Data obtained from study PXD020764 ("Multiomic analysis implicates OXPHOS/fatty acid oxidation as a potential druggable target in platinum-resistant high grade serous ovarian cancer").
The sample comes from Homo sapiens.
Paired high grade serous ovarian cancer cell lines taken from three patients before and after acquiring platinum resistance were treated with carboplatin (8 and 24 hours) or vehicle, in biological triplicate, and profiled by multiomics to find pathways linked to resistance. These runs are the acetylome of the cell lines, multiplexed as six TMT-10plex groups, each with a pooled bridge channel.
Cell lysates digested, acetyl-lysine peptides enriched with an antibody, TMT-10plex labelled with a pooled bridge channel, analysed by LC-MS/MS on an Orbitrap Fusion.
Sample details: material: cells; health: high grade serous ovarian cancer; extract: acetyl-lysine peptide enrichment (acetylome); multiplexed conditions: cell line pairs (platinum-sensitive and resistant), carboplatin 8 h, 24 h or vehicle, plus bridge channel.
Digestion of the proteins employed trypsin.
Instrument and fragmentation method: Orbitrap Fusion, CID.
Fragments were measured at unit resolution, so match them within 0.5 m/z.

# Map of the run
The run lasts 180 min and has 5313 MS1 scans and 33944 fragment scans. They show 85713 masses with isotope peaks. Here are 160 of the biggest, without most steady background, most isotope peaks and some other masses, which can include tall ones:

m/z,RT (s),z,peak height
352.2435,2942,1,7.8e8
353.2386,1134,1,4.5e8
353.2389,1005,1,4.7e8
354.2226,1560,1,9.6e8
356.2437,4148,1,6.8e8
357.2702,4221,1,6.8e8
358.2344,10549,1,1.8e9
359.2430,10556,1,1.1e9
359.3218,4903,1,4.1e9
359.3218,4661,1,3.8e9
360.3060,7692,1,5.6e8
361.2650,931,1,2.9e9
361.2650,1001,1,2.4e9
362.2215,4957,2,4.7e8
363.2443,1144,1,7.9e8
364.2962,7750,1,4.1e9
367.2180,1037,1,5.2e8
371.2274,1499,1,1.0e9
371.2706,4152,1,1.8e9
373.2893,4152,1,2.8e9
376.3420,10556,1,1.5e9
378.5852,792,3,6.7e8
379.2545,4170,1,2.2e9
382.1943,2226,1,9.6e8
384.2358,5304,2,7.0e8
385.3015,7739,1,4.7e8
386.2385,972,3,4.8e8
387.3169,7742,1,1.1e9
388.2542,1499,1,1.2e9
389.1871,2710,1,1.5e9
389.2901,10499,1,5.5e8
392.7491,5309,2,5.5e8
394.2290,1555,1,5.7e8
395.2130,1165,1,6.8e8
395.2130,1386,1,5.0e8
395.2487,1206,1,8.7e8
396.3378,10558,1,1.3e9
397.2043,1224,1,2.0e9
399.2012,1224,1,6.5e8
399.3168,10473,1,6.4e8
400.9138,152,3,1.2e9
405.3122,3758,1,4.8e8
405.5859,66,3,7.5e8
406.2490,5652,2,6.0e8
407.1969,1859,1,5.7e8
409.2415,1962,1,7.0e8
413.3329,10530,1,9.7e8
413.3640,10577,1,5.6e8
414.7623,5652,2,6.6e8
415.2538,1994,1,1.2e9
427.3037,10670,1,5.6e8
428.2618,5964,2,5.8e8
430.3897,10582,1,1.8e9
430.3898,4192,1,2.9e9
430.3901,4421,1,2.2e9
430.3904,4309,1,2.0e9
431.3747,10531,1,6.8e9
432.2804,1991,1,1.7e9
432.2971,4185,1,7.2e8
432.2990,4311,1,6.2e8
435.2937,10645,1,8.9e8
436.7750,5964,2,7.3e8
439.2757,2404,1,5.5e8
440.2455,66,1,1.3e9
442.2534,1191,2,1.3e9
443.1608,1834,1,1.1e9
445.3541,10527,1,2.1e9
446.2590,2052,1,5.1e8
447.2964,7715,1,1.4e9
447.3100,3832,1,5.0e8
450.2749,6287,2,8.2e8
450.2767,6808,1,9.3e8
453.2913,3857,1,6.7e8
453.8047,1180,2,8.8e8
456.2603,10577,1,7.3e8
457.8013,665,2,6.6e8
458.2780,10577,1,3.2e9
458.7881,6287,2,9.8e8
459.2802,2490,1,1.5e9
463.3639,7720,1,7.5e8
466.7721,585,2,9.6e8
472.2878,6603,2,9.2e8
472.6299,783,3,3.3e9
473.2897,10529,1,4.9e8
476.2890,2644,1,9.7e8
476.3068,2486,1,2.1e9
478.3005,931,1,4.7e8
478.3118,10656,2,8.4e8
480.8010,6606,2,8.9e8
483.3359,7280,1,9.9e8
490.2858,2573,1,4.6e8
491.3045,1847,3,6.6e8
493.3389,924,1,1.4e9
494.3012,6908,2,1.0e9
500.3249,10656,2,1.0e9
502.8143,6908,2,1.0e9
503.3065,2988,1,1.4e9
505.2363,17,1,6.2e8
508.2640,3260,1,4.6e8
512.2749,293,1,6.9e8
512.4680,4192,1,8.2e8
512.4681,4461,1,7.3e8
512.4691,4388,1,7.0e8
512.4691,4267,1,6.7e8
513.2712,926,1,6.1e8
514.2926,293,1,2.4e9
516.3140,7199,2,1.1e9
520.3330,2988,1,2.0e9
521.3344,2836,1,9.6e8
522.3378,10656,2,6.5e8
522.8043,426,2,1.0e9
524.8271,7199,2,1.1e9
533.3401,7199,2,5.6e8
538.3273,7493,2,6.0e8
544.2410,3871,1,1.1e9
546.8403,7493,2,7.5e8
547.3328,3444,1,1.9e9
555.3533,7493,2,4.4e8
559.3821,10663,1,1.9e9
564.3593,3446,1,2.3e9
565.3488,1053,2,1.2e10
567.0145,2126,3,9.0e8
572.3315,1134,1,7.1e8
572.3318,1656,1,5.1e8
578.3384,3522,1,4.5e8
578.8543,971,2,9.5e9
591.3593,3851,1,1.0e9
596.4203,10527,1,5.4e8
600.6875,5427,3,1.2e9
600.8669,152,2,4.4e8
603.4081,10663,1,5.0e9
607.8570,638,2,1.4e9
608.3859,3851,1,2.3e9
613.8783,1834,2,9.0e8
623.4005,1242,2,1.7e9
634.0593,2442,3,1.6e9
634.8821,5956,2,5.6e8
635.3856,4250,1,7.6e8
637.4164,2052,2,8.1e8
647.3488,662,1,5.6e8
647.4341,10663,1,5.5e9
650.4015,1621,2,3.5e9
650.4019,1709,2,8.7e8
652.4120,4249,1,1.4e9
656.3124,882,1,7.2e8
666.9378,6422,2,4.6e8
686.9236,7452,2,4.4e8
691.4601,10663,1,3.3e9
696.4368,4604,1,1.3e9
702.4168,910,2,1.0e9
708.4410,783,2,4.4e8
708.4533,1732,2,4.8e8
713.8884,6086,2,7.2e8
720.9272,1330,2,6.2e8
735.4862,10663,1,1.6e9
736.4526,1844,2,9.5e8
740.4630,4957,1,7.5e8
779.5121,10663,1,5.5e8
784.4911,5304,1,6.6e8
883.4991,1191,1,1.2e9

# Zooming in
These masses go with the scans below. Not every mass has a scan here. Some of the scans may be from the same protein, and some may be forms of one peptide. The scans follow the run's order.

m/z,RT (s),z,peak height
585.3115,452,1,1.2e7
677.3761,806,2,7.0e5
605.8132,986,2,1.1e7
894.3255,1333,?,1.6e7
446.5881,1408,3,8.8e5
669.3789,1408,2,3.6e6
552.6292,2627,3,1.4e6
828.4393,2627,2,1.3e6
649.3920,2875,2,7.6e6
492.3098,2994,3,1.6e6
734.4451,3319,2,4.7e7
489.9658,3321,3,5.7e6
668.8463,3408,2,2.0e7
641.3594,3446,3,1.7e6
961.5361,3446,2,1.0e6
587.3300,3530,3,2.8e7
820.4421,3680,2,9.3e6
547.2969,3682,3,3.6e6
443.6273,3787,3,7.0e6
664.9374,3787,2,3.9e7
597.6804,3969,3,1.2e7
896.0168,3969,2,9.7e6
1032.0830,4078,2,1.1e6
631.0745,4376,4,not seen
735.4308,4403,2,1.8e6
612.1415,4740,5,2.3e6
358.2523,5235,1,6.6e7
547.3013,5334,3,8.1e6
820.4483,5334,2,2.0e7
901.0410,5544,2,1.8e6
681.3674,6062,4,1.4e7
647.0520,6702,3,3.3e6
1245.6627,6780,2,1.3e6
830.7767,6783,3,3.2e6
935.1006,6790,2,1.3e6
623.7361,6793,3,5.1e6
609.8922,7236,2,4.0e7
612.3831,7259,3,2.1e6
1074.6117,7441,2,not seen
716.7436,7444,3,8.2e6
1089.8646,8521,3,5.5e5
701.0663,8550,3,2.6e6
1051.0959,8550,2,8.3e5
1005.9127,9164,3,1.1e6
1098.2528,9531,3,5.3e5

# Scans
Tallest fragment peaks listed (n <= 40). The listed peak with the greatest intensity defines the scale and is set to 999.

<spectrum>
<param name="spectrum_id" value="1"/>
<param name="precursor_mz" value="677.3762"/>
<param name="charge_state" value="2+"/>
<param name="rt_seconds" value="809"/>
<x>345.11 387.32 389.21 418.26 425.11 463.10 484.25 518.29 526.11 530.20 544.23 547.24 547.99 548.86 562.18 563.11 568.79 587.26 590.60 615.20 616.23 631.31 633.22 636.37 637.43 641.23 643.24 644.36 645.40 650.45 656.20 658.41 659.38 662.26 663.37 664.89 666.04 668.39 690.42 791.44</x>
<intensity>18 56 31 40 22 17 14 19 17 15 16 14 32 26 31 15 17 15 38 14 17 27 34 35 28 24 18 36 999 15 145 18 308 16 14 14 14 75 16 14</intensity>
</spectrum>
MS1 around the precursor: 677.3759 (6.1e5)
Leading candidate: (+229.16)-DM(+15.99)ATGK(+42.01)SK(+229.16)
Certainty: fairly high
Peak identities:
ion	m/z
y_3	633.22
p-H2O++	668.39

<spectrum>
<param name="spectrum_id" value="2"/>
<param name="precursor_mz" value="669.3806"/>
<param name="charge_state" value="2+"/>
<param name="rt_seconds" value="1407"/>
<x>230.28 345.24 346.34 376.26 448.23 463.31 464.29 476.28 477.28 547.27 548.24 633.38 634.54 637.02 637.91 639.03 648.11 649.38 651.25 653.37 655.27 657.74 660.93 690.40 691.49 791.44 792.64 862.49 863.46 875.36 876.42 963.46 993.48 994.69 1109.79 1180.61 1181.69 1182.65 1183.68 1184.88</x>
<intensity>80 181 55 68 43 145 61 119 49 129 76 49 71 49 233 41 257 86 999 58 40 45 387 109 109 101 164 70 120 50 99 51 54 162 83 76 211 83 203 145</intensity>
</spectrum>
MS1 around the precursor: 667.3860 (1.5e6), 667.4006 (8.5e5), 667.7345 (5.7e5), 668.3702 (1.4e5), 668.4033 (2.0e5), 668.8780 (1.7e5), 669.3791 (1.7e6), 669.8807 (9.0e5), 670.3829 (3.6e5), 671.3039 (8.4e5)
Leading candidate: (+229.16)-DMATGK(+42.01)SK(+229.16)
Certainty: high
Peak identities:
ion	m/z
b_1	345.24
y_1	376.26
a_2	448.23
y_2	463.31
y_2 isotope	464.29
b_2	476.28
b_2 isotope	477.28
b_3	547.27
y_3	633.38
y_4	690.40
y_5	791.44
y_6	862.49
b_6	875.36
y_7	993.48

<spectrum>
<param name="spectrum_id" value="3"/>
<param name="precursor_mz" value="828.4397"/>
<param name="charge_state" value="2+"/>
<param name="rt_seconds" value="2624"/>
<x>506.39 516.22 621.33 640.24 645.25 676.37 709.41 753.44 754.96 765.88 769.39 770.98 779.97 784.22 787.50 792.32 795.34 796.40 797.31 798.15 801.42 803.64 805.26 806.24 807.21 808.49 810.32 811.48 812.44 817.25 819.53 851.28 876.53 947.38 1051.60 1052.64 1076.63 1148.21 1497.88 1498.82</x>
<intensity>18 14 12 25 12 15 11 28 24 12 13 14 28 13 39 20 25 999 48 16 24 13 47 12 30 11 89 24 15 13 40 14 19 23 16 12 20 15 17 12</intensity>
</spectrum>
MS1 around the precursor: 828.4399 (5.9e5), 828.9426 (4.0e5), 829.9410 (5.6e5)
Leading candidate: (+229.16)-FEK(+42.01)EAAEM(+15.99)GK(+229.16)
Certainty: fairly high
Peak identities:
ion	m/z
y_9++	640.24
b_4-H2O	787.50
b_4	805.26
b_4 isotope	806.24
p-H2O++	819.53
b_6	947.38

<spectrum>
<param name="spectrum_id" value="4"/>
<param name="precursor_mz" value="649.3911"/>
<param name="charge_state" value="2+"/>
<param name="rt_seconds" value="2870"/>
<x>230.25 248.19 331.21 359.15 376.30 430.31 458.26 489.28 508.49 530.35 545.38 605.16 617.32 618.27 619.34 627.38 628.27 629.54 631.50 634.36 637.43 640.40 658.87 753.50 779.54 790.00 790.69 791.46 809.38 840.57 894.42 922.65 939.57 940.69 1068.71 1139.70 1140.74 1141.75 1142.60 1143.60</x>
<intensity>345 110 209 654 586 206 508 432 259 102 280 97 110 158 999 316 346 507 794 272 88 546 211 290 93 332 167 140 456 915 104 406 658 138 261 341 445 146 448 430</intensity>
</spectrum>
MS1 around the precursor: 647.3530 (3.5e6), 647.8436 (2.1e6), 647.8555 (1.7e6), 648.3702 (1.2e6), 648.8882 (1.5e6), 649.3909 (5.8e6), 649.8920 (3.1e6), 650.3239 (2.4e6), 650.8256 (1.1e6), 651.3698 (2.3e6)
Leading candidate: (+229.16)-EVSTYIK(+229.16)
Certainty: high
Peak identities:
ion	m/z
a_1	331.21
b_1	359.15
y_1	376.30
a_2	430.31
b_2	458.26
y_2	489.28
b_3	545.38
b_4-H2O	628.27
y_3-H2O	634.36
p-H2O++	640.40
y_4	753.50
b_5	809.38
y_5	840.57
b_6	922.65
y_6	939.57
y_6 isotope	940.69

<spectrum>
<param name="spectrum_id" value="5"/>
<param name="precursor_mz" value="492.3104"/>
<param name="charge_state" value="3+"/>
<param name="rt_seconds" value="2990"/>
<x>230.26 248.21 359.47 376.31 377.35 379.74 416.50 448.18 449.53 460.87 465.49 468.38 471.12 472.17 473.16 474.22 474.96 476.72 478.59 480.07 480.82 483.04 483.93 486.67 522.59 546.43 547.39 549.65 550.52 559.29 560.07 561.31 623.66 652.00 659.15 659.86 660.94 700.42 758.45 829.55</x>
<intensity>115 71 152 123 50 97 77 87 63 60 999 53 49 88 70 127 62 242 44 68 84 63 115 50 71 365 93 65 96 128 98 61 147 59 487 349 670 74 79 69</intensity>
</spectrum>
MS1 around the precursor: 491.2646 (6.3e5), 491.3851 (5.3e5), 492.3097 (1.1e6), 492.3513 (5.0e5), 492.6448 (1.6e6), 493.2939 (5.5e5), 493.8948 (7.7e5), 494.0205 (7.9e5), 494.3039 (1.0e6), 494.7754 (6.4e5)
Leading candidate: (+229.16)-FAIRPDK(+42.01)K(+229.16)
Certainty: high
Peak identities:
ion	m/z
b_4++	359.47
y_1	376.31
y_4++	379.74
b_2	448.18
b_6++	465.49
y_2	546.43
y_2 isotope	547.39
b_7++	550.52
b_4-NH3	700.42
y_4	758.45

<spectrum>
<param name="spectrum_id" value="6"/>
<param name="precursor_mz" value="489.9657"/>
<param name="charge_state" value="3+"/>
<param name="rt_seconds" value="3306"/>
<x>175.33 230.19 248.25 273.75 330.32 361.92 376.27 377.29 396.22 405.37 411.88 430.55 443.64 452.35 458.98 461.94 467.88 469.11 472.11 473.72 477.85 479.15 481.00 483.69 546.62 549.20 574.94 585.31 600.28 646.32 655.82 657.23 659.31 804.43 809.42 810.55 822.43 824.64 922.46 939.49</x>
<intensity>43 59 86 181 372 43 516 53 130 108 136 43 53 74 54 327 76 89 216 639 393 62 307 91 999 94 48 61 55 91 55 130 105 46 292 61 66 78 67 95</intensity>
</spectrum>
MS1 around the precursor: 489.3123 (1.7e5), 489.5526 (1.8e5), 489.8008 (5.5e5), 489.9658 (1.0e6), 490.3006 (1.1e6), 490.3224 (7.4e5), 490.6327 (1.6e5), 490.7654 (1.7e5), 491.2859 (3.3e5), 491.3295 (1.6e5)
Against scan 4, the neutral mass is about 170.11 Da heavier. Shared peaks include scan 4's b_5, b_6 and y_1. Moved by the same mass: scan 4's y_2 to 659.31 (y_3 here).
Leading candidate: (+229.16)-EVSTYIK(+42.01)K(+229.16)
Certainty: high
Peak identities:
ion	m/z
y_2++	273.75
y_3++	330.32
y_1	376.27
y_1 isotope	377.29
b_5-H2O++	396.22
b_5++	405.37
y_4++	411.88
b_6++	461.94
b_7++	546.62
b_4	646.32
y_3	659.31
b_5	809.42
b_5 isotope	810.55
y_4	822.43
b_6	922.46

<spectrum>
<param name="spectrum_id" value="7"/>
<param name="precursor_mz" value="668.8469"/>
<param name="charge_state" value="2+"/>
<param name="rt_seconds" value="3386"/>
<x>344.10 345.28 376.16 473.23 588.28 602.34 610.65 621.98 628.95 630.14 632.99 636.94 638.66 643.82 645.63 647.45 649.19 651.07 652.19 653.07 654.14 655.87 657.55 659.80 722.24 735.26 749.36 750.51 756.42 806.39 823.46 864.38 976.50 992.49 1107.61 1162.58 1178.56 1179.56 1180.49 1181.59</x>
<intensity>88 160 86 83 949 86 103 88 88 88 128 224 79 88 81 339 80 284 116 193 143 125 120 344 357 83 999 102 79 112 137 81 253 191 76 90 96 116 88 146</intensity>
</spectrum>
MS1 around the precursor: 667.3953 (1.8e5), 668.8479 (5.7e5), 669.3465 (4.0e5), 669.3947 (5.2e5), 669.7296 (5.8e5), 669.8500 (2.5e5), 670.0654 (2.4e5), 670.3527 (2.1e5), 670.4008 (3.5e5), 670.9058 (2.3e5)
Leading candidate: (+229.16)-DGADFAK(+42.01)WR
Certainty: high
Peak identities:
ion	m/z
y_2-NH3	344.10
b_1	345.28
b_3	473.23
b_4	588.28
y_4	602.34
p-H2O++	659.80
b_5	735.26
y_5	749.36
y_5 isotope	750.51
b_6	806.39
y_6	864.38
b_7	976.50
y_8	992.49
b_8	1162.58

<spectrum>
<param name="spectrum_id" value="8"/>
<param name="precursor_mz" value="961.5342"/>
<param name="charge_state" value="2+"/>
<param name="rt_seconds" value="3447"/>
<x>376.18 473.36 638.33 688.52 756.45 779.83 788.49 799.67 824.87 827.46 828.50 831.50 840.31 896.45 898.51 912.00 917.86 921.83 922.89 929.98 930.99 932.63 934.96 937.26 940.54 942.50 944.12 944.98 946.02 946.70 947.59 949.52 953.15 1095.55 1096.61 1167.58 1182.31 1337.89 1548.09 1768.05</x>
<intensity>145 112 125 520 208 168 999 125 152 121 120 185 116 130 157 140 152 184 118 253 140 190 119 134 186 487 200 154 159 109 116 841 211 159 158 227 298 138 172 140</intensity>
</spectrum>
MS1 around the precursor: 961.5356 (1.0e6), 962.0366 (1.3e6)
Leading candidate: (+229.16)-ENLK(+42.01)AAQEEYVK(+229.16)
Certainty: fairly high
Peak identities:
ion	m/z
y_1	376.18
b_2	473.36
y_3	638.33
b_4	756.45
b_5	827.46
y_5	896.45
b_6	898.51
y_7	1095.55

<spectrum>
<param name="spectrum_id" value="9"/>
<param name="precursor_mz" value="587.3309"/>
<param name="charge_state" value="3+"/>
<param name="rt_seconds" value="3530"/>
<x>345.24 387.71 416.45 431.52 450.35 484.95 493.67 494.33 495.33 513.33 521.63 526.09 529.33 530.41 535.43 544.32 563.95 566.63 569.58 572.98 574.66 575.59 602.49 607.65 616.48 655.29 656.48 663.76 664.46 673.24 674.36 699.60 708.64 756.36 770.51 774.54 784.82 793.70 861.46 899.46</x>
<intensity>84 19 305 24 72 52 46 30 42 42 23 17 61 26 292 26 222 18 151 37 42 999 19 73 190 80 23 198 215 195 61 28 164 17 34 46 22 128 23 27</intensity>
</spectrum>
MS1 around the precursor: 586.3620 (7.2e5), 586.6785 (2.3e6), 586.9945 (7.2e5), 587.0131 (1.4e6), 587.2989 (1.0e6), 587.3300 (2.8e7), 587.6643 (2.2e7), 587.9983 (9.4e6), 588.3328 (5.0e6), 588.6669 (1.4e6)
Leading candidate: (+229.16)-GILAADESTGSIAK(+42.01)R
Certainty: high
Peak identities:
ion	m/z
y_2	345.24
y_3	416.45
y_8++	431.52
b_7++	450.35
b_3-H2O	495.33
b_3	513.33
y_4	529.33
y_4 isotope	530.41
b_9-H2O++	535.43
b_10-H2O++	563.95
b_10++	572.98
y_5 or b_11++	616.48
b_5	655.29
b_12-H2O++	663.76
y_6 or b_12++	673.24
b_13++	708.64
b_6	770.51
y_7	774.54
b_14++	793.70
y_8	861.46
b_7	899.46

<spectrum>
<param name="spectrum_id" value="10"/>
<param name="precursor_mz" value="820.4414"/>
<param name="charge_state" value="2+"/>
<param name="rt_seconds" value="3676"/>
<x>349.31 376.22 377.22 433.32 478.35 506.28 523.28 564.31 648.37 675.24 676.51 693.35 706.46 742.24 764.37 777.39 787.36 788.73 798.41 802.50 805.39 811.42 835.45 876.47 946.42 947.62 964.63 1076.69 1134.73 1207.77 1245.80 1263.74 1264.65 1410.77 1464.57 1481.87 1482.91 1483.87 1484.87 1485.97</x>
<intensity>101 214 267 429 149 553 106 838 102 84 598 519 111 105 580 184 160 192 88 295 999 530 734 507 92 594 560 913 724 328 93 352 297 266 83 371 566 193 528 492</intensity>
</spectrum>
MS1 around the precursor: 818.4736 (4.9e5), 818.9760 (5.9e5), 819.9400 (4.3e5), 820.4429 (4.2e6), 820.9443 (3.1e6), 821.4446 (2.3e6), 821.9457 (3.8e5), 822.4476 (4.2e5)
Leading candidate: (+229.16)-FEK(+42.01)EAAEMGK(+229.16)
Certainty: high
Peak identities:
ion	m/z
a_1	349.31
y_1	376.22
b_1	377.22
y_2	433.32
a_2	478.35
b_2	506.28
y_3	564.31
a_3	648.37
y_4-H2O	675.24
b_3	676.51
y_4	693.35
y_5	764.37
a_4	777.39
b_4-H2O	787.36
b_4	805.39
p-H2O++	811.42
y_6	835.45
b_5	876.47
y_7-H2O	946.42
b_6	947.62
y_7	964.63
b_7	1076.69
y_8	1134.73
b_8	1207.77
y_9	1263.74

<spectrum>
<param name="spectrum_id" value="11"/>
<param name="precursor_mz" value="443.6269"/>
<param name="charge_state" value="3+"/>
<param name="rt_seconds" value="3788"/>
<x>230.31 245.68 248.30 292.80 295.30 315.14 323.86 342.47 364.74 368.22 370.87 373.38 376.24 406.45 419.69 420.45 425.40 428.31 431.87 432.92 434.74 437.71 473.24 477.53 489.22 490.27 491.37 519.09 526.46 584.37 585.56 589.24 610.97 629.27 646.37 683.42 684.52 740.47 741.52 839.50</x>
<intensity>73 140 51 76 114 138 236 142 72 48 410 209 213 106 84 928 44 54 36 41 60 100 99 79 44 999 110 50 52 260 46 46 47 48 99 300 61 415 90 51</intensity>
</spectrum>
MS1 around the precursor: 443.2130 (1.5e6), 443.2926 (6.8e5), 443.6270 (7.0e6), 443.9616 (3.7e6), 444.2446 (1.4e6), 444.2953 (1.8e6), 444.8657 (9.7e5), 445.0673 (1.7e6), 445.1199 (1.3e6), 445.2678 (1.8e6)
Leading candidate: (+229.16)-QLIVGVNK(+229.16)
Certainty: high
Peak identities:
ion	m/z
y_2++	245.68
y_3++	295.30
y_4++	323.86
b_4++	342.47
b_5++	370.87
y_5++	373.38
y_1	376.24
b_6++	420.45
p-H2O+++	437.71
y_2-NH3	473.24
y_2	490.27
y_2 isotope	491.37
b_3	584.37
b_3 isotope	585.56
y_3	589.24
y_4	646.37
b_4	683.42
b_4 isotope	684.52
b_5	740.47
b_5 isotope	741.52
b_6	839.50

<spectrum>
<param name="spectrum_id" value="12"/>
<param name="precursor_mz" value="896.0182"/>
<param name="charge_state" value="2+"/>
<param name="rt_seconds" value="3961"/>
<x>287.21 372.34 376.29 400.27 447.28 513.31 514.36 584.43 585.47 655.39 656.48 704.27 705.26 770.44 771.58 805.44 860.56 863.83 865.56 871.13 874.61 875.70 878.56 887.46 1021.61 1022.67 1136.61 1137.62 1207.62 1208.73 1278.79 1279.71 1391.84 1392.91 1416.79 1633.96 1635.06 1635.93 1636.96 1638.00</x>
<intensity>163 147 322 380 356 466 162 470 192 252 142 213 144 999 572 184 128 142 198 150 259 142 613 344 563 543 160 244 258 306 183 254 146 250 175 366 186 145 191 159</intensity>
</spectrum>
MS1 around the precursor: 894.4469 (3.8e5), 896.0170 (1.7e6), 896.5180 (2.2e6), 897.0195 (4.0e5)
Relative to scan 9, this peptide measures about 31.05 Da heavier. The peaks in common include scan 9's b_3, b_5 and b_6. Shifted by that mass: scan 9's y_2 to 376.29 (y_1 here), y_3 to 447.28 (y_2 here), y_7 to 805.44 (y_6 here).
Leading candidate: (+229.16)-GILAADESTGSIAK(+229.16)
Certainty: high
Peak identities:
ion	m/z
b_1	287.21
a_2	372.34
y_1	376.29
b_2	400.27
y_2	447.28
b_3	513.31
b_3 isotope	514.36
b_4	584.43
b_4 isotope	585.47
b_5	655.39
b_5 isotope	656.48
y_5	704.27
b_6	770.44
b_6 isotope	771.58
y_6	805.44
p-H2O++	887.46
y_8	1021.61
y_9	1136.61
y_10	1207.62
y_11	1278.79
y_12	1391.84

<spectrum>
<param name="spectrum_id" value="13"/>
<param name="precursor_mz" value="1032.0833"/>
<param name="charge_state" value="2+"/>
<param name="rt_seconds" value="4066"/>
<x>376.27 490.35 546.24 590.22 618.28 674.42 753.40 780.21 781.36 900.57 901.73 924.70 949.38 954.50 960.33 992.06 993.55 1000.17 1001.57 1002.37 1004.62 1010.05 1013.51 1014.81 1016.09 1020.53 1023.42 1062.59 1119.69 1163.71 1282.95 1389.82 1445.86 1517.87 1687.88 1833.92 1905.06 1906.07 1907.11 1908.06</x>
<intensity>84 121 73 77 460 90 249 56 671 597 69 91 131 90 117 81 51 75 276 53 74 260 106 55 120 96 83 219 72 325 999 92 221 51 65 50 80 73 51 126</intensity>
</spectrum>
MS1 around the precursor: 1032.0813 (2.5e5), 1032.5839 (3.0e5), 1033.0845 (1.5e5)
Leading candidate: (+229.16)-PYQYPALTPEQK(+42.01)K(+229.16)
Certainty: high
Peak identities:
ion	m/z
y_1	376.27
b_2	490.35
y_2	546.24
a_3	590.22
b_3	618.28
y_3	674.42
a_4	753.40
b_4	781.36
y_5	900.57
y_5 isotope	901.73
b_6	949.38
y_6	1001.57
y_6 isotope	1002.37
p-H2O++	1023.42
b_7	1062.59
b_8	1163.71
y_9	1282.95
b_10	1389.82
y_10	1445.86
b_11	1517.87
b_12	1687.88

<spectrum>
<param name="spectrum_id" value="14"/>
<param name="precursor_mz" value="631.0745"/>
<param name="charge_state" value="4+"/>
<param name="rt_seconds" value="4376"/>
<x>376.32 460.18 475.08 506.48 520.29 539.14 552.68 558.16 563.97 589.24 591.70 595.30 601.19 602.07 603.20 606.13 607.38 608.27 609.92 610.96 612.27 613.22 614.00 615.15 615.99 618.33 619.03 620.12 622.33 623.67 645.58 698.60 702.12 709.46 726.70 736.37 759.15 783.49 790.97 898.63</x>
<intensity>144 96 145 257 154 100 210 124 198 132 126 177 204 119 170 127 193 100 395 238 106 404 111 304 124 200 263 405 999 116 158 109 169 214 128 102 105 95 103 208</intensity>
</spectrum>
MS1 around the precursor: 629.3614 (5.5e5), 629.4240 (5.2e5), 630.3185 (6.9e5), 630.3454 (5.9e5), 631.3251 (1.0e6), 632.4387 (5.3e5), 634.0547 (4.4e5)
Leading candidate: (+229.16)-FVLHTNYPGHYNFNIYHR
Certainty: high
Peak identities:
ion	m/z
y_3	475.08
b_3	589.24
y_5	702.12
y_11++	709.46
y_12++	790.97
y_14++	898.63

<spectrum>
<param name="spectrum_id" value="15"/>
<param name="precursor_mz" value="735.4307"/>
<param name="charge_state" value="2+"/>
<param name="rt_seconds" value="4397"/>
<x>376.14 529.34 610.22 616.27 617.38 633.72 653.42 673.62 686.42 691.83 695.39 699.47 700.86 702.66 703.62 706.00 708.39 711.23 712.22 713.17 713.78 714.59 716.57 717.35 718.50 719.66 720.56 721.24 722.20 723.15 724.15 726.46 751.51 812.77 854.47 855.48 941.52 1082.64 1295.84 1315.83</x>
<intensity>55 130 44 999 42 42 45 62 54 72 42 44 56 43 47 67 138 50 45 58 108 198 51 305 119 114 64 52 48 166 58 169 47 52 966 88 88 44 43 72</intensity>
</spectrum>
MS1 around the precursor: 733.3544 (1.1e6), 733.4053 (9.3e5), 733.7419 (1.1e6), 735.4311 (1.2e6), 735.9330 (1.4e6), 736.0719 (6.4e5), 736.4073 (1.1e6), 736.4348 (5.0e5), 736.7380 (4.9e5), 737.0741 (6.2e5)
Leading candidate: (+229.16)-GTLDPVEK(+42.01)ALR
Certainty: high
Peak identities:
ion	m/z
y_4	529.34
b_4	616.27
b_4 isotope	617.38
b_5-H2O	695.39
p-H2O++	726.46
y_7	854.47
y_7 isotope	855.48
b_7	941.52
y_9	1082.64
b_10	1295.84

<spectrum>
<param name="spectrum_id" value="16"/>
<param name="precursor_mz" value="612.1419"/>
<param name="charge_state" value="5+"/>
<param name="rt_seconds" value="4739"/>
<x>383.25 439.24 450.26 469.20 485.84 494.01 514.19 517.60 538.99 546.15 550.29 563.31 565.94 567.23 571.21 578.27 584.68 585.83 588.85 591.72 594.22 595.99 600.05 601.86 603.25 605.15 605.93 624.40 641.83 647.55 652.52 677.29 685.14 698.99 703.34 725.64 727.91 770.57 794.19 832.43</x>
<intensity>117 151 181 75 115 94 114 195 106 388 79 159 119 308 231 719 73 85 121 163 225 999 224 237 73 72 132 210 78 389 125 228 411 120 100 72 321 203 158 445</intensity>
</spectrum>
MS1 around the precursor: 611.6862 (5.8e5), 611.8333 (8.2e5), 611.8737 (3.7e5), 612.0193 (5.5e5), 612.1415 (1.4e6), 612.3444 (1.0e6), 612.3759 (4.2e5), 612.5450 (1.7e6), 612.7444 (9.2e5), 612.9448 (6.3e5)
Leading candidate: unknown

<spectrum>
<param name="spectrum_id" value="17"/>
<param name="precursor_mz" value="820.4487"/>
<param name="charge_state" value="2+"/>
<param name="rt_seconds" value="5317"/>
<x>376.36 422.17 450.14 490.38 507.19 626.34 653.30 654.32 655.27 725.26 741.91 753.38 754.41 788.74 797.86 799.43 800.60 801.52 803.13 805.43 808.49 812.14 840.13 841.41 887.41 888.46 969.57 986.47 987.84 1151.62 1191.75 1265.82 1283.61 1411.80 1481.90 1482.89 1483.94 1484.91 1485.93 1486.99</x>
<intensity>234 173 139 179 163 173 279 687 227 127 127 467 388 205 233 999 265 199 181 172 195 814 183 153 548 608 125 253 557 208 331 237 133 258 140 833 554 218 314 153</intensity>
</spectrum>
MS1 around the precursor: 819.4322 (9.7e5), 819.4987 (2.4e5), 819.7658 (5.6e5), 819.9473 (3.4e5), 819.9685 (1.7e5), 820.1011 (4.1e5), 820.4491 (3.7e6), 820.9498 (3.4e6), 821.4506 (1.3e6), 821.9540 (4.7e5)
Leading candidate: (+229.16)-GYGFVSFYNK(+229.16)
Certainty: high
Peak identities:
ion	m/z
y_1	376.36
a_2	422.17
b_2	450.14
y_2	490.38
b_3	507.19
a_4	626.34
y_3	653.30
b_4	654.32
b_4 isotope	655.27
b_5	753.38
y_5	887.41
b_7-H2O or y_6-NH3	969.57
y_6	986.47

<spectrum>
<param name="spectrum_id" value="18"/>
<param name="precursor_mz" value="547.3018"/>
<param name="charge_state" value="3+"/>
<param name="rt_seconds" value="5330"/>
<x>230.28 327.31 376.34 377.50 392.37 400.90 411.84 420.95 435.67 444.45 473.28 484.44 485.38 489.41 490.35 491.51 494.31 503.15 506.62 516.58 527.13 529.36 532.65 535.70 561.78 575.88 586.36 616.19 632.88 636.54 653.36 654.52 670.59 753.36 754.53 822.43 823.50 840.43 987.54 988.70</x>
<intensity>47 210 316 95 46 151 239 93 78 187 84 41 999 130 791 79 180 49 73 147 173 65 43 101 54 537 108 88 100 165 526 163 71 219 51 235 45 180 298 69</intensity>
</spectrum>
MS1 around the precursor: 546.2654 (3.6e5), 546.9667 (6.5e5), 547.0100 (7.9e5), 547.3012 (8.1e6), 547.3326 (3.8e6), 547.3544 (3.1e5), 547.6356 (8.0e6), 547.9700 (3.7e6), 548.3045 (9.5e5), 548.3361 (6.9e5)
Same neutral mass as scan 17, at another charge and at about the same time. Recurring here: scan 17's b_5, y_1, y_2 and y_3.
Leading candidate: (+229.16)-GYGFVSFYNK(+229.16)
Certainty: high
Peak identities:
ion	m/z
y_3++	327.31
y_1	376.34
y_4++	400.90
b_6-H2O++	411.84
b_6++	420.95
y_5++	444.45
y_2-NH3	473.28
b_7-H2O++	485.38
y_2	490.35
y_2 isotope	491.51
b_8++	575.88
b_9++	632.88
y_3	653.36
y_3 isotope	654.52
b_5	753.36
b_5 isotope	754.53
b_6-H2O	822.43
b_6-H2O isotope	823.50
b_6	840.43
b_7	987.54
b_7 isotope	988.70

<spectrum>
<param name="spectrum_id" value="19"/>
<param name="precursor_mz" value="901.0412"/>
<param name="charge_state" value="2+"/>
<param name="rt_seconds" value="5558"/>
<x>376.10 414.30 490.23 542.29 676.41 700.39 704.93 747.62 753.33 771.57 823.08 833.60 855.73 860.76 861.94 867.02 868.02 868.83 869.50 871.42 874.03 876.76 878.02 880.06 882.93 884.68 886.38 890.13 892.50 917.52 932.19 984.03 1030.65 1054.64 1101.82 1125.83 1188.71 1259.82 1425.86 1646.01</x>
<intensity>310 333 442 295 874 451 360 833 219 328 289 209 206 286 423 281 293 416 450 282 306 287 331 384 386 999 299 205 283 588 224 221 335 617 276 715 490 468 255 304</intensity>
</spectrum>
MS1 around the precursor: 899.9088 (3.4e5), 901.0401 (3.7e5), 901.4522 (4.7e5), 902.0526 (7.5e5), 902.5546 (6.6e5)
Leading candidate: (+229.16)-ALQASALK(+42.01)AWGGK(+229.16)
Certainty: high
Peak identities:
ion	m/z
y_1	376.10
b_2	414.30
y_3	490.23
b_3	542.29
y_4	676.41
b_5	700.39
y_5	747.62
b_6-H2O	753.33
b_6	771.57
b_7	884.68
y_6	917.52
y_7	1030.65
b_8	1054.64
y_8	1101.82
b_9	1125.83
y_9	1188.71
y_10	1259.82
b_12	1425.86

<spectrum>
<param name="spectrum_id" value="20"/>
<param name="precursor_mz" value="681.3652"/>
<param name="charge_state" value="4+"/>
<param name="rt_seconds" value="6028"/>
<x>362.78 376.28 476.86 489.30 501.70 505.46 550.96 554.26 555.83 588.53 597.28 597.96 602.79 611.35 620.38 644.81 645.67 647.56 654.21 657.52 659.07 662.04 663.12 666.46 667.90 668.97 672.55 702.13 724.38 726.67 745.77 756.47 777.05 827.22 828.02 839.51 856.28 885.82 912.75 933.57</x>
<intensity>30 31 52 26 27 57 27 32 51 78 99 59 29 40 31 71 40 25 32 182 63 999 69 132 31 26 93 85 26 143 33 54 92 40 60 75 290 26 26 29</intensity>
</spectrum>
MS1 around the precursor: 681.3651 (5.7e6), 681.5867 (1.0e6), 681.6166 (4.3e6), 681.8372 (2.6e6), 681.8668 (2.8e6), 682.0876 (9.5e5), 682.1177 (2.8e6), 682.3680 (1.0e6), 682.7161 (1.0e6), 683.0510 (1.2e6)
Leading candidate: (+229.16)-GPAVGIDLGTTYSC(+57.02)VGVFQHGK(+229.16) as its M+1 isotope
Certainty: low
Lower-ranked matches: (+229.16)-GPAVGIDLGTTYSC(+57.02)VGVFQ(+0.98)HGK(+229.16) (very low)
Deamidation and a 13C precursor both add about 1 Da.
Peak identities under the best match:
ion	m/z
y_1	376.28
b_4	554.26
b_11-H2O++	597.28
b_5	611.35
b_6	724.38
b_7	839.51

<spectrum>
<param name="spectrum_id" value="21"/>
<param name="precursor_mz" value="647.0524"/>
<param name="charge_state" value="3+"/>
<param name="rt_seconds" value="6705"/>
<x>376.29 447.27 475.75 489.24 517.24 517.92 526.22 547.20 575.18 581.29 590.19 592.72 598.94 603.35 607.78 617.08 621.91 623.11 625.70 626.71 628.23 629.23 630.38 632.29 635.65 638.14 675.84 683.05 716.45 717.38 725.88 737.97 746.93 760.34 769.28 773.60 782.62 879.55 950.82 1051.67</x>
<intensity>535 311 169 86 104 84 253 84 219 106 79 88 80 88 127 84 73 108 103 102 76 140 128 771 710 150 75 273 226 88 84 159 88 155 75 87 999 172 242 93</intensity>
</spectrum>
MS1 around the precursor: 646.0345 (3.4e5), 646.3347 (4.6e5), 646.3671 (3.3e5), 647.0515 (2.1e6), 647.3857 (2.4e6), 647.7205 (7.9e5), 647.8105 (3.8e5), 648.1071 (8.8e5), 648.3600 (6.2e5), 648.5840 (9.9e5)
Leading candidate: (+229.16)-FLLLYATQQGQAK(+229.16)
Certainty: high
Peak identities:
ion	m/z
y_1	376.29
y_2	447.27
b_6++	475.75
b_7-H2O++	517.24
b_7++	526.22
y_3 or a_3	575.18
b_8-H2O++	581.29
b_8++	590.19
b_3	603.35
y_4	632.29
b_10++	683.05
b_4	716.45
b_4 isotope	717.38
y_11++	725.88
b_11-H2O++	737.97
b_11++	746.93
y_5	760.34
b_12++	782.62
b_5	879.55
b_7	1051.67

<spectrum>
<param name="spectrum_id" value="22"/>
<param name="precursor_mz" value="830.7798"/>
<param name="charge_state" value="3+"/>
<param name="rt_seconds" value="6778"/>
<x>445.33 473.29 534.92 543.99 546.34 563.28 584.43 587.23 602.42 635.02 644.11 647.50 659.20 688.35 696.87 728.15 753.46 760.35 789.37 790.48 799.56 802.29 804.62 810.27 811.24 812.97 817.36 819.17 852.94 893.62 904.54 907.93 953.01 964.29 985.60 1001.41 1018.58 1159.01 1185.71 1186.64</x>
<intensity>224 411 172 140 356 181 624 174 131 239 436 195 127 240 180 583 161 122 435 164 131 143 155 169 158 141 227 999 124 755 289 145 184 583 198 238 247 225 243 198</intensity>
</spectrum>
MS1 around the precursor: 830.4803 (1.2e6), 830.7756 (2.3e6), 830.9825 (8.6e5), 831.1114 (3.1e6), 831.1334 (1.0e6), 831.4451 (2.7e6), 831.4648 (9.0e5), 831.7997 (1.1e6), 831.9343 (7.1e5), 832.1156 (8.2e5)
Leading candidate: (+229.16)-GYLPEPVTVTWNSGTLTNGVR
Certainty: high
Peak identities:
ion	m/z
y_4	445.33
y_5	546.34
b_3	563.28
b_10-H2O++	635.02
b_10++	644.11
b_11-H2O++	728.15
y_14++	753.46
y_7	760.35
b_5	789.37
b_5 isotope	790.48
y_8-H2O	799.56
y_8	817.36
y_9	904.54
b_16-H2O++ or y_18++	964.29
b_7	985.60
y_10	1018.58
b_9	1185.71
b_9 isotope	1186.64

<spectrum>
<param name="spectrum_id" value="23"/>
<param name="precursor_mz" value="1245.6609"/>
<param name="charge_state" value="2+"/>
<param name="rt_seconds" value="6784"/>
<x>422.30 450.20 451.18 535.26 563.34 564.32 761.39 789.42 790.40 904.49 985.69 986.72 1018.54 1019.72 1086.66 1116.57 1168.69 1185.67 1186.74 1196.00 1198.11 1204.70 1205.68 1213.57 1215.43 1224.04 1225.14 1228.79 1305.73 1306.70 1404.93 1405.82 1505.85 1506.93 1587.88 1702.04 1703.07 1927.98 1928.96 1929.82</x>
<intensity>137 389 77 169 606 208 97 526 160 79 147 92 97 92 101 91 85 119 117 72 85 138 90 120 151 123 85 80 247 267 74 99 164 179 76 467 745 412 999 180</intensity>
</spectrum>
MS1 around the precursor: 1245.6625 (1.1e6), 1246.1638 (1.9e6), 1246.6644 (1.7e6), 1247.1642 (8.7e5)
The same neutral mass as scan 22, at another charge and at about the same time. The peaks in common include that scan's b_3, b_5, b_7, b_9, y_9 and y_10.
Leading candidate: (+229.16)-GYLPEPVTVTWNSGTLTNGVR
Certainty: fairly high
Peak identities:
ion	m/z
a_2	422.30
b_2	450.20
b_2 isotope	451.18
a_3	535.26
b_3	563.34
b_3 isotope	564.32
a_5	761.39
b_5	789.42
b_5 isotope	790.40
y_9	904.49
b_7	985.69
b_7 isotope	986.72
y_10	1018.54
b_8	1086.66
b_9-NH3	1168.69
b_9	1185.67
y_11	1204.70
y_11 isotope	1205.68
y_12	1305.73
y_13	1404.93
y_14	1505.85
y_14 isotope	1506.93
y_15-NH3	1587.88
y_16	1702.04
y_18	1927.98

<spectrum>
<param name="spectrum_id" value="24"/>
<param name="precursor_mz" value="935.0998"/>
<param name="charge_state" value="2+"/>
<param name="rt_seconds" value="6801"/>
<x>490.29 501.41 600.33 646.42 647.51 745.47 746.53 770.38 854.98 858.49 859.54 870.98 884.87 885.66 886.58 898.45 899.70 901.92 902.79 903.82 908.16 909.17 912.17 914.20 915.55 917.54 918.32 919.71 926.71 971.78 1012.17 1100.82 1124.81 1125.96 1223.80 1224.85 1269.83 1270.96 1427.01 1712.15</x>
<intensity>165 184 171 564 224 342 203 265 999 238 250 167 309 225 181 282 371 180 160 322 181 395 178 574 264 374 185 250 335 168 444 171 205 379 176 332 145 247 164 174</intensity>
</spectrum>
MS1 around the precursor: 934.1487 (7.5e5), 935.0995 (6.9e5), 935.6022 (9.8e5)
Compared with scan 11, the neutral mass is about 540.33 Da heavier. The peaks in common include that scan's y_2 and y_4. Moved by the same mass: scan 11's b_3 to 1124.81 (b_8 here), b_4 to 1223.80 (b_9 here).
Leading candidate: (+229.16)-TLGVK(+42.01)QLIVGVNK(+229.16)
Certainty: high
Peak identities:
ion	m/z
y_2	490.29
b_3	501.41
b_4	600.33
y_4	646.42
y_4 isotope	647.51
y_5	745.47
y_5 isotope	746.53
b_5	770.38
y_6	858.49
b_6	898.45
y_7	971.78
b_8	1124.81
b_9	1223.80
y_9	1269.83

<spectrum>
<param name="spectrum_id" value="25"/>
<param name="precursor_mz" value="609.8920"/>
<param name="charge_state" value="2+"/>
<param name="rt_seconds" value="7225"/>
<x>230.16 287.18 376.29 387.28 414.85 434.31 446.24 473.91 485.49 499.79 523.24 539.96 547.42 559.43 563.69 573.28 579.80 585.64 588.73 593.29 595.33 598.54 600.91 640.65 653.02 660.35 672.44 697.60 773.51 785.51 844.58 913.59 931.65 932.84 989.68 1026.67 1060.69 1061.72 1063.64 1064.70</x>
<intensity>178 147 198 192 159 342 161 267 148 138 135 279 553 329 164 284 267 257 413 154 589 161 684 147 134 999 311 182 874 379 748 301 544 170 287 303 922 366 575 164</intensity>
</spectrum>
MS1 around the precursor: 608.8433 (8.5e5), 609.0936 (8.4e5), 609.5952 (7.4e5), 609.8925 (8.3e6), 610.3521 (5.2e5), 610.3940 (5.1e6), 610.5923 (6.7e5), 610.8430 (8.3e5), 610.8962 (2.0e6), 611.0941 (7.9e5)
Leading candidate: (+229.16)-GFLLLASLR
Certainty: high
Peak identities:
ion	m/z
b_1	287.18
b_2	434.31
y_4	446.24
b_3	547.42
y_5	559.43
p-H2O++	600.91
b_4	660.35
y_6	672.44
b_5	773.51
y_7	785.51
b_6	844.58
b_7-H2O	913.59
b_7	931.65
b_7 isotope	932.84
b_8-H2O	1026.67

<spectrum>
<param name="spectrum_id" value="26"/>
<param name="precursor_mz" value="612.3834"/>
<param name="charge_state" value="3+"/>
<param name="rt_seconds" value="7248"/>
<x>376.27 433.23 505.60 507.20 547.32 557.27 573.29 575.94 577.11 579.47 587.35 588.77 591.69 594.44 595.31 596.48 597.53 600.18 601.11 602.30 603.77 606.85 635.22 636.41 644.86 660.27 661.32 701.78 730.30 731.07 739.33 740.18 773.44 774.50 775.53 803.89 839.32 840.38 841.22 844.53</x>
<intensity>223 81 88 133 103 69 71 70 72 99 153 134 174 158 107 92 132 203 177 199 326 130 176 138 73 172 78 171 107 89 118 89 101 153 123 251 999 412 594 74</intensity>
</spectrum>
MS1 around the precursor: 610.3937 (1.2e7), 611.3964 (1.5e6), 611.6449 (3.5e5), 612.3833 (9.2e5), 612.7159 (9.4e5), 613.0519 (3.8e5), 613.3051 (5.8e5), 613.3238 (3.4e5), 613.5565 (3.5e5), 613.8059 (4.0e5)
Compared with scan 25, this peptide measures about 616.36 Da heavier. Shared peaks include scan 25's b_3, b_4, b_5 and b_6.
Leading candidate: (+229.16)-GFLLLASLRQMK(+229.16)
Certainty: high
Peak identities:
ion	m/z
y_1	376.27
y_2	507.20
b_3	547.32
y_3	635.22
y_9++	644.86
b_4	660.27
b_4 isotope	661.32
b_11++	730.30
b_5	773.44
b_6	844.53

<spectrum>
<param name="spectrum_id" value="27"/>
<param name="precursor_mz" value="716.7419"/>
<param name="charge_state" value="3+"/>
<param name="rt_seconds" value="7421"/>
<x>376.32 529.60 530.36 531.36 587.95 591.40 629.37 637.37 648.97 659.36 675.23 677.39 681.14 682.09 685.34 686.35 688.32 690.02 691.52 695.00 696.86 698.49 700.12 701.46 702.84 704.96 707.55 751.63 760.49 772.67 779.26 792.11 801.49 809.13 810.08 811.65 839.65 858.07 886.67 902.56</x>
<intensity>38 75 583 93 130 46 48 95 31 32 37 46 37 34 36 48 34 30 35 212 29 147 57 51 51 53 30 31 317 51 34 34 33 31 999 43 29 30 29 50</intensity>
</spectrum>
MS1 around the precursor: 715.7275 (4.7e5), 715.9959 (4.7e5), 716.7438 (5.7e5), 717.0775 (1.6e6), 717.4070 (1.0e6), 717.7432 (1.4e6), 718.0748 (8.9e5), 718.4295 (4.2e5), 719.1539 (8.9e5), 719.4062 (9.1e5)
Leading candidate: (+229.16)-FLK(+42.01)SGDAAIVDMVPGK(+229.16)
Certainty: high
Peak identities:
ion	m/z
y_1	376.32
y_3	530.36
b_9++	587.95
y_4	629.37
b_10++	637.37
b_11++	695.00
y_12++	701.46
y_5	760.49
b_13++	810.08
y_15++	886.67

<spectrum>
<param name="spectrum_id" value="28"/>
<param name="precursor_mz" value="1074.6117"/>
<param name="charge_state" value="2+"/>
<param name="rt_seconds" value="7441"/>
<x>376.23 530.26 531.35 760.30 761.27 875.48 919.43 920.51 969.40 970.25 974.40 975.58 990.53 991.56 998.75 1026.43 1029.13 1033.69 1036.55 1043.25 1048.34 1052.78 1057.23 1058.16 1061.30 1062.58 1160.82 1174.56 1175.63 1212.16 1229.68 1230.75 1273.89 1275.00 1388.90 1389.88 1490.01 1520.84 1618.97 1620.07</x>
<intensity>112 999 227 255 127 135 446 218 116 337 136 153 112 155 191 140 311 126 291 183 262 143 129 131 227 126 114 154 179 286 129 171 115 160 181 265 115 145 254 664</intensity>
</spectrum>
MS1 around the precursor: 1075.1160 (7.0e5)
The same neutral mass as scan 27, in a different charge state and at about the same time. The peaks in common include scan 27's y_1, y_3 and y_5.
Leading candidate: (+229.16)-FLK(+42.01)SGDAAIVDMVPGK(+229.16)
Certainty: high
Peak identities:
ion	m/z
y_1	376.23
y_3	530.26
y_3 isotope	531.35
y_5	760.30
y_5 isotope	761.27
y_6	875.48
b_6	919.43
b_6 isotope	920.51
y_7	974.40
b_7	990.53
b_8	1061.30
b_9	1174.56
y_10	1229.68
b_10	1273.89
b_11	1388.90
b_13	1618.97

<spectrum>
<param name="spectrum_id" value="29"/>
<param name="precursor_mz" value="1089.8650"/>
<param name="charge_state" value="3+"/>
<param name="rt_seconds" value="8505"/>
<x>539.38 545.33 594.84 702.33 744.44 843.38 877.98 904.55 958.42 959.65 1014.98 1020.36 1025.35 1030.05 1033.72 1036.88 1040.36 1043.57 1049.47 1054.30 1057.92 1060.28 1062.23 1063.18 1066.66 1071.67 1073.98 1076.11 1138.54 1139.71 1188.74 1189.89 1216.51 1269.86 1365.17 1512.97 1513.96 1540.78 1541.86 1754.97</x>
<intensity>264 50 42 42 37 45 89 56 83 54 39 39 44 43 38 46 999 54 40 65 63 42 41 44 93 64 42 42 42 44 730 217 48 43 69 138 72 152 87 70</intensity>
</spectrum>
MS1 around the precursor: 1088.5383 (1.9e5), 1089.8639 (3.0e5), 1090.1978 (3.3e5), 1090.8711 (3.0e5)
Leading candidate: (+229.16)-SGDAAIVDMVPGK(+42.01)PMC(+57.02)VESFSDYPPLGR as its M+1 isotope
Certainty: fairly high
Peak identities:
ion	m/z
y_5	539.38
y_6	702.33
b_6	744.44
b_7	843.38
y_15++	877.98
y_8	904.55
b_8	958.42
y_9-H2O	1033.72
y_18++	1040.36
b_9-H2O	1071.67
y_10	1138.54
b_10	1188.74
b_10 isotope	1189.89
b_13	1512.97
b_13 isotope	1513.96
y_15	1754.97

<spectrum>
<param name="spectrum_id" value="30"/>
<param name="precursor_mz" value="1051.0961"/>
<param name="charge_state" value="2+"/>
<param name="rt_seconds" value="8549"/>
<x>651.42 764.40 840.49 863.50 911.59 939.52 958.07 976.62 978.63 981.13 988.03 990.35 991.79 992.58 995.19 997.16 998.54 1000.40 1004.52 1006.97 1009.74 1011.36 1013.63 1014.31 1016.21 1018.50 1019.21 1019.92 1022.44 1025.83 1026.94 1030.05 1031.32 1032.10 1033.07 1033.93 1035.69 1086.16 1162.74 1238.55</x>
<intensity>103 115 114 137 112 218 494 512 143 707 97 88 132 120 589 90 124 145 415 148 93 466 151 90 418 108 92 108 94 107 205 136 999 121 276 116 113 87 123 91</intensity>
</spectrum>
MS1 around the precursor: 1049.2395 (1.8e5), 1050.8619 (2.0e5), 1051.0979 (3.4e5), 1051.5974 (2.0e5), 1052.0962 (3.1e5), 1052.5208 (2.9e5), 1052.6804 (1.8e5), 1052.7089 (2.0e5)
Against scan 4, the neutral mass is about 803.41 Da heavier. The peaks in common include that scan's y_5 and y_6. Shifted by that mass: scan 4's b_1 to 1162.74 (b_7 here).
Leading candidate: (+229.16)-YEEIVK(+42.01)EVSTYIK(+229.16)
Certainty: fairly high
Peak identities:
ion	m/z
b_3	651.42
b_4	764.40
y_5	840.49
b_5	863.50
y_6	939.52
b_7	1162.74

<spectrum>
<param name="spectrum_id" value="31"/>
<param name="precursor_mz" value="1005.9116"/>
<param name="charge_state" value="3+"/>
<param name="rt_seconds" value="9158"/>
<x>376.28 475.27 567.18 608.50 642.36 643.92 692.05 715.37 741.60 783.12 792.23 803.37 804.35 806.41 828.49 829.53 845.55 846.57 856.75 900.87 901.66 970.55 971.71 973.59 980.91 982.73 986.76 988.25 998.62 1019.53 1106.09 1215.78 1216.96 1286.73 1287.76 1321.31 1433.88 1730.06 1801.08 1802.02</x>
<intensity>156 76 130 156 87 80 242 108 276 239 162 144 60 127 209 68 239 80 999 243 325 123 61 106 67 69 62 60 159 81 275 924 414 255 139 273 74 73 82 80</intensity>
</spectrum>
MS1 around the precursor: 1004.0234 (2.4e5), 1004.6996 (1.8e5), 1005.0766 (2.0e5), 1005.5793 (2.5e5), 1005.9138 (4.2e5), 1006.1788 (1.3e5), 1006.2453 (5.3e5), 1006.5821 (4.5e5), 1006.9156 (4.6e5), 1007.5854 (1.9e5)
Leading candidate: (+229.16)-VETGVLK(+42.01)PGMVVTFAPVNVTTEVK(+229.16)
Certainty: high
Peak identities:
ion	m/z
y_1	376.28
y_2	475.27
y_9++	608.50
b_10++	642.36
y_10++	643.92
b_11++	692.05
b_5	715.37
b_12++	741.60
b_13-H2O++	783.12
b_13++	792.23
y_5	806.41
b_6	828.49
b_6 isotope	829.53
b_14-H2O++	856.75
b_15++	900.87
a_7	970.55
b_7	998.62
y_7	1019.53
b_19++	1106.09
y_9	1215.78
y_9 isotope	1216.96
y_10	1286.73
y_10 isotope	1287.76
y_11	1433.88
b_14	1730.06
b_15	1801.08
b_15 isotope	1802.02

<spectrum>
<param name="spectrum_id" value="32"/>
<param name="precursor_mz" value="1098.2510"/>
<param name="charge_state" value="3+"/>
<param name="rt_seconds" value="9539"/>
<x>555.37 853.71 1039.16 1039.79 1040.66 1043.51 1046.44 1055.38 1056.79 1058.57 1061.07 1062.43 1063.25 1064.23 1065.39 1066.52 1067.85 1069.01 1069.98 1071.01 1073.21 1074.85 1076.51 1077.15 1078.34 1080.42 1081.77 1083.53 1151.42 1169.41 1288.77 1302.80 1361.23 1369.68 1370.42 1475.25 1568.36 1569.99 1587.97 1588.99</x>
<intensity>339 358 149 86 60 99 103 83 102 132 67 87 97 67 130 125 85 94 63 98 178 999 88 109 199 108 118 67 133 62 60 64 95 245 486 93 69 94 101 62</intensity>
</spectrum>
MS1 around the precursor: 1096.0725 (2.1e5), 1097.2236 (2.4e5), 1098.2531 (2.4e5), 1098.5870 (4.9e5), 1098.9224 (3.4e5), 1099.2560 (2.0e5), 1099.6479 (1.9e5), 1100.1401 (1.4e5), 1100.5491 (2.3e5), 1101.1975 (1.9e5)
Leading candidate: (+229.16)-DGNASGTTLLEALDC(+57.02)ILPPTRPTDK(+42.01)PLR
Certainty: low
Peak identities:
ion	m/z
y_4	555.37
y_14++	853.71
b_9	1046.44
y_18-H2O++	1058.57
y_18++	1067.85
b_11	1288.77
y_11-NH3	1302.80
b_24++	1369.68
y_27++	1475.25
b_14	1587.97
b_14 isotope	1588.99

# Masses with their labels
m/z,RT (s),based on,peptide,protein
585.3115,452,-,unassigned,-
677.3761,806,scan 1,(+229.16)-DM(+15.99)ATGK(+42.01)SK(+229.16),TIAL1 (or a close relative)
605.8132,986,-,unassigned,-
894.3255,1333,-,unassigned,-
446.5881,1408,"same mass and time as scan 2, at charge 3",(+229.16)-DMATGK(+42.01)SK(+229.16),TIAL1 (or a close relative)
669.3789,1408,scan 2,(+229.16)-DMATGK(+42.01)SK(+229.16),TIAL1 (or a close relative)
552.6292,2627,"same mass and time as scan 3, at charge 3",(+229.16)-FEK(+42.01)EAAEM(+15.99)GK(+229.16),EEF1A1 (or a close relative)
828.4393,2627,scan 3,(+229.16)-FEK(+42.01)EAAEM(+15.99)GK(+229.16),EEF1A1 (or a close relative)
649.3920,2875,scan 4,(+229.16)-EVSTYIK(+229.16),EEF1A1 (or a close relative)
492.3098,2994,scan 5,(+229.16)-FAIRPDK(+42.01)K(+229.16),CYB5R3
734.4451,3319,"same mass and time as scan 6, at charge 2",(+229.16)-EVSTYIK(+42.01)K(+229.16),EEF1A1 (or a close relative)
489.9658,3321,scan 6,(+229.16)-EVSTYIK(+42.01)K(+229.16),EEF1A1 (or a close relative)
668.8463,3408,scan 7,(+229.16)-DGADFAK(+42.01)WR,ALDOA (or a close relative)
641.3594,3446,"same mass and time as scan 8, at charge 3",(+229.16)-ENLK(+42.01)AAQEEYVK(+229.16),ALDOA
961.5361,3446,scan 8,(+229.16)-ENLK(+42.01)AAQEEYVK(+229.16),ALDOA
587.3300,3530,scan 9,(+229.16)-GILAADESTGSIAK(+42.01)R,ALDOA
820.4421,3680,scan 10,(+229.16)-FEK(+42.01)EAAEMGK(+229.16),EEF1A1 (or a close relative)
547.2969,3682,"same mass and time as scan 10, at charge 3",(+229.16)-FEK(+42.01)EAAEMGK(+229.16),EEF1A1 (or a close relative)
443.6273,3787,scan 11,(+229.16)-QLIVGVNK(+229.16),EEF1A1 (or a close relative)
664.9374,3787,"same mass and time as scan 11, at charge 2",(+229.16)-QLIVGVNK(+229.16),EEF1A1 (or a close relative)
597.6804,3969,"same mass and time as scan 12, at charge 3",(+229.16)-GILAADESTGSIAK(+229.16),ALDOA
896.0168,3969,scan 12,(+229.16)-GILAADESTGSIAK(+229.16),ALDOA
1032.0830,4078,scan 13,(+229.16)-PYQYPALTPEQK(+42.01)K(+229.16),ALDOA
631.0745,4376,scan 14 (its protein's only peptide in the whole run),(+229.16)-FVLHTNYPGHYNFNIYHR,PHAF1 (rests on one peptide)
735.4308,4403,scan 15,(+229.16)-GTLDPVEK(+42.01)ALR,HSPA8
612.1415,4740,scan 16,unassigned,-
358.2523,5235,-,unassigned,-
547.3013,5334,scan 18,(+229.16)-GYGFVSFYNK(+229.16),TIAL1
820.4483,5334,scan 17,(+229.16)-GYGFVSFYNK(+229.16),TIAL1
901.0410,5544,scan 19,(+229.16)-ALQASALK(+42.01)AWGGK(+229.16),ALDOA
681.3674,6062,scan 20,(+229.16)-GPAVGIDLGTTYSC(+57.02)VGVFQHGK(+229.16) as its M+1 isotope (uncertain),HSPA8
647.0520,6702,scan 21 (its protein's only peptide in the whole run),(+229.16)-FLLLYATQQGQAK(+229.16),MTRR (rests on one peptide)
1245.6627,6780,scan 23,(+229.16)-GYLPEPVTVTWNSGTLTNGVR,-
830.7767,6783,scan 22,(+229.16)-GYLPEPVTVTWNSGTLTNGVR,-
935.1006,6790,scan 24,(+229.16)-TLGVK(+42.01)QLIVGVNK(+229.16),EEF1A1 (or a close relative)
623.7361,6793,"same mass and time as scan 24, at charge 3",(+229.16)-TLGVK(+42.01)QLIVGVNK(+229.16),EEF1A1 (or a close relative)
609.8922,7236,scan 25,(+229.16)-GFLLLASLR,THBS1
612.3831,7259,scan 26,(+229.16)-GFLLLASLRQMK(+229.16),THBS1
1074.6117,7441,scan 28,(+229.16)-FLK(+42.01)SGDAAIVDMVPGK(+229.16),EEF1A1 (or a close relative)
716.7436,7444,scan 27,(+229.16)-FLK(+42.01)SGDAAIVDMVPGK(+229.16),EEF1A1 (or a close relative)
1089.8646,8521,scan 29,(+229.16)-SGDAAIVDMVPGK(+42.01)PMC(+57.02)VESFSDYPPLGR as its M+1 isotope,EEF1A1 (or a close relative)
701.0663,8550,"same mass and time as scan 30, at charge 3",(+229.16)-YEEIVK(+42.01)EVSTYIK(+229.16),EEF1A1 (or a close relative)
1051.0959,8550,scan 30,(+229.16)-YEEIVK(+42.01)EVSTYIK(+229.16),EEF1A1 (or a close relative)
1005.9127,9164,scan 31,(+229.16)-VETGVLK(+42.01)PGMVVTFAPVNVTTEVK(+229.16),EEF1A1 (or a close relative)
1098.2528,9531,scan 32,(+229.16)-DGNASGTTLLEALDC(+57.02)ILPPTRPTDK(+42.01)PLR (uncertain),"EEF1A1 (or a close relative), if the peptide is right"

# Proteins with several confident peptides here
- Scans 1, 2, 17 and 18: 2 peptides of Nucleolysin TIAR (TIAL1, Q01085). These scans cover residues 131-148 of its 375 residues. 1 of the peptides could also come from a close relative.
- Scans 3, 4, 6, 10, 11, 24, 27, 28, 29, 30 and 31: 9 peptides of Elongation factor 1-alpha 1 (EEF1A1, P68104). These scans cover residues 42-51, 142-154, 167-180, 267-290 and 393-423 of its 462 residues. Each could also come from a close relative. Scan 32 may belong here too.
- Scans 7, 8, 9, 12, 13 and 19: 6 peptides of Fructose-bisphosphate aldolase A (ALDOA, P04075). These scans cover residues 2-14, 29-43, 141-149, 305-317 and 319-330 of its 364 residues. 1 of the peptides could also come from a close relative.
- Scans 15 and 20: 2 peptides of Heat shock cognate 71 kDa protein (HSPA8, P11142). These scans cover residues 4-25 and 312-322 of its 646 residues.
- Scans 25 and 26: 2 peptides of Thrombospondin-1 (THBS1, P07996). These scans cover residues 87-98 of its 1170 residues.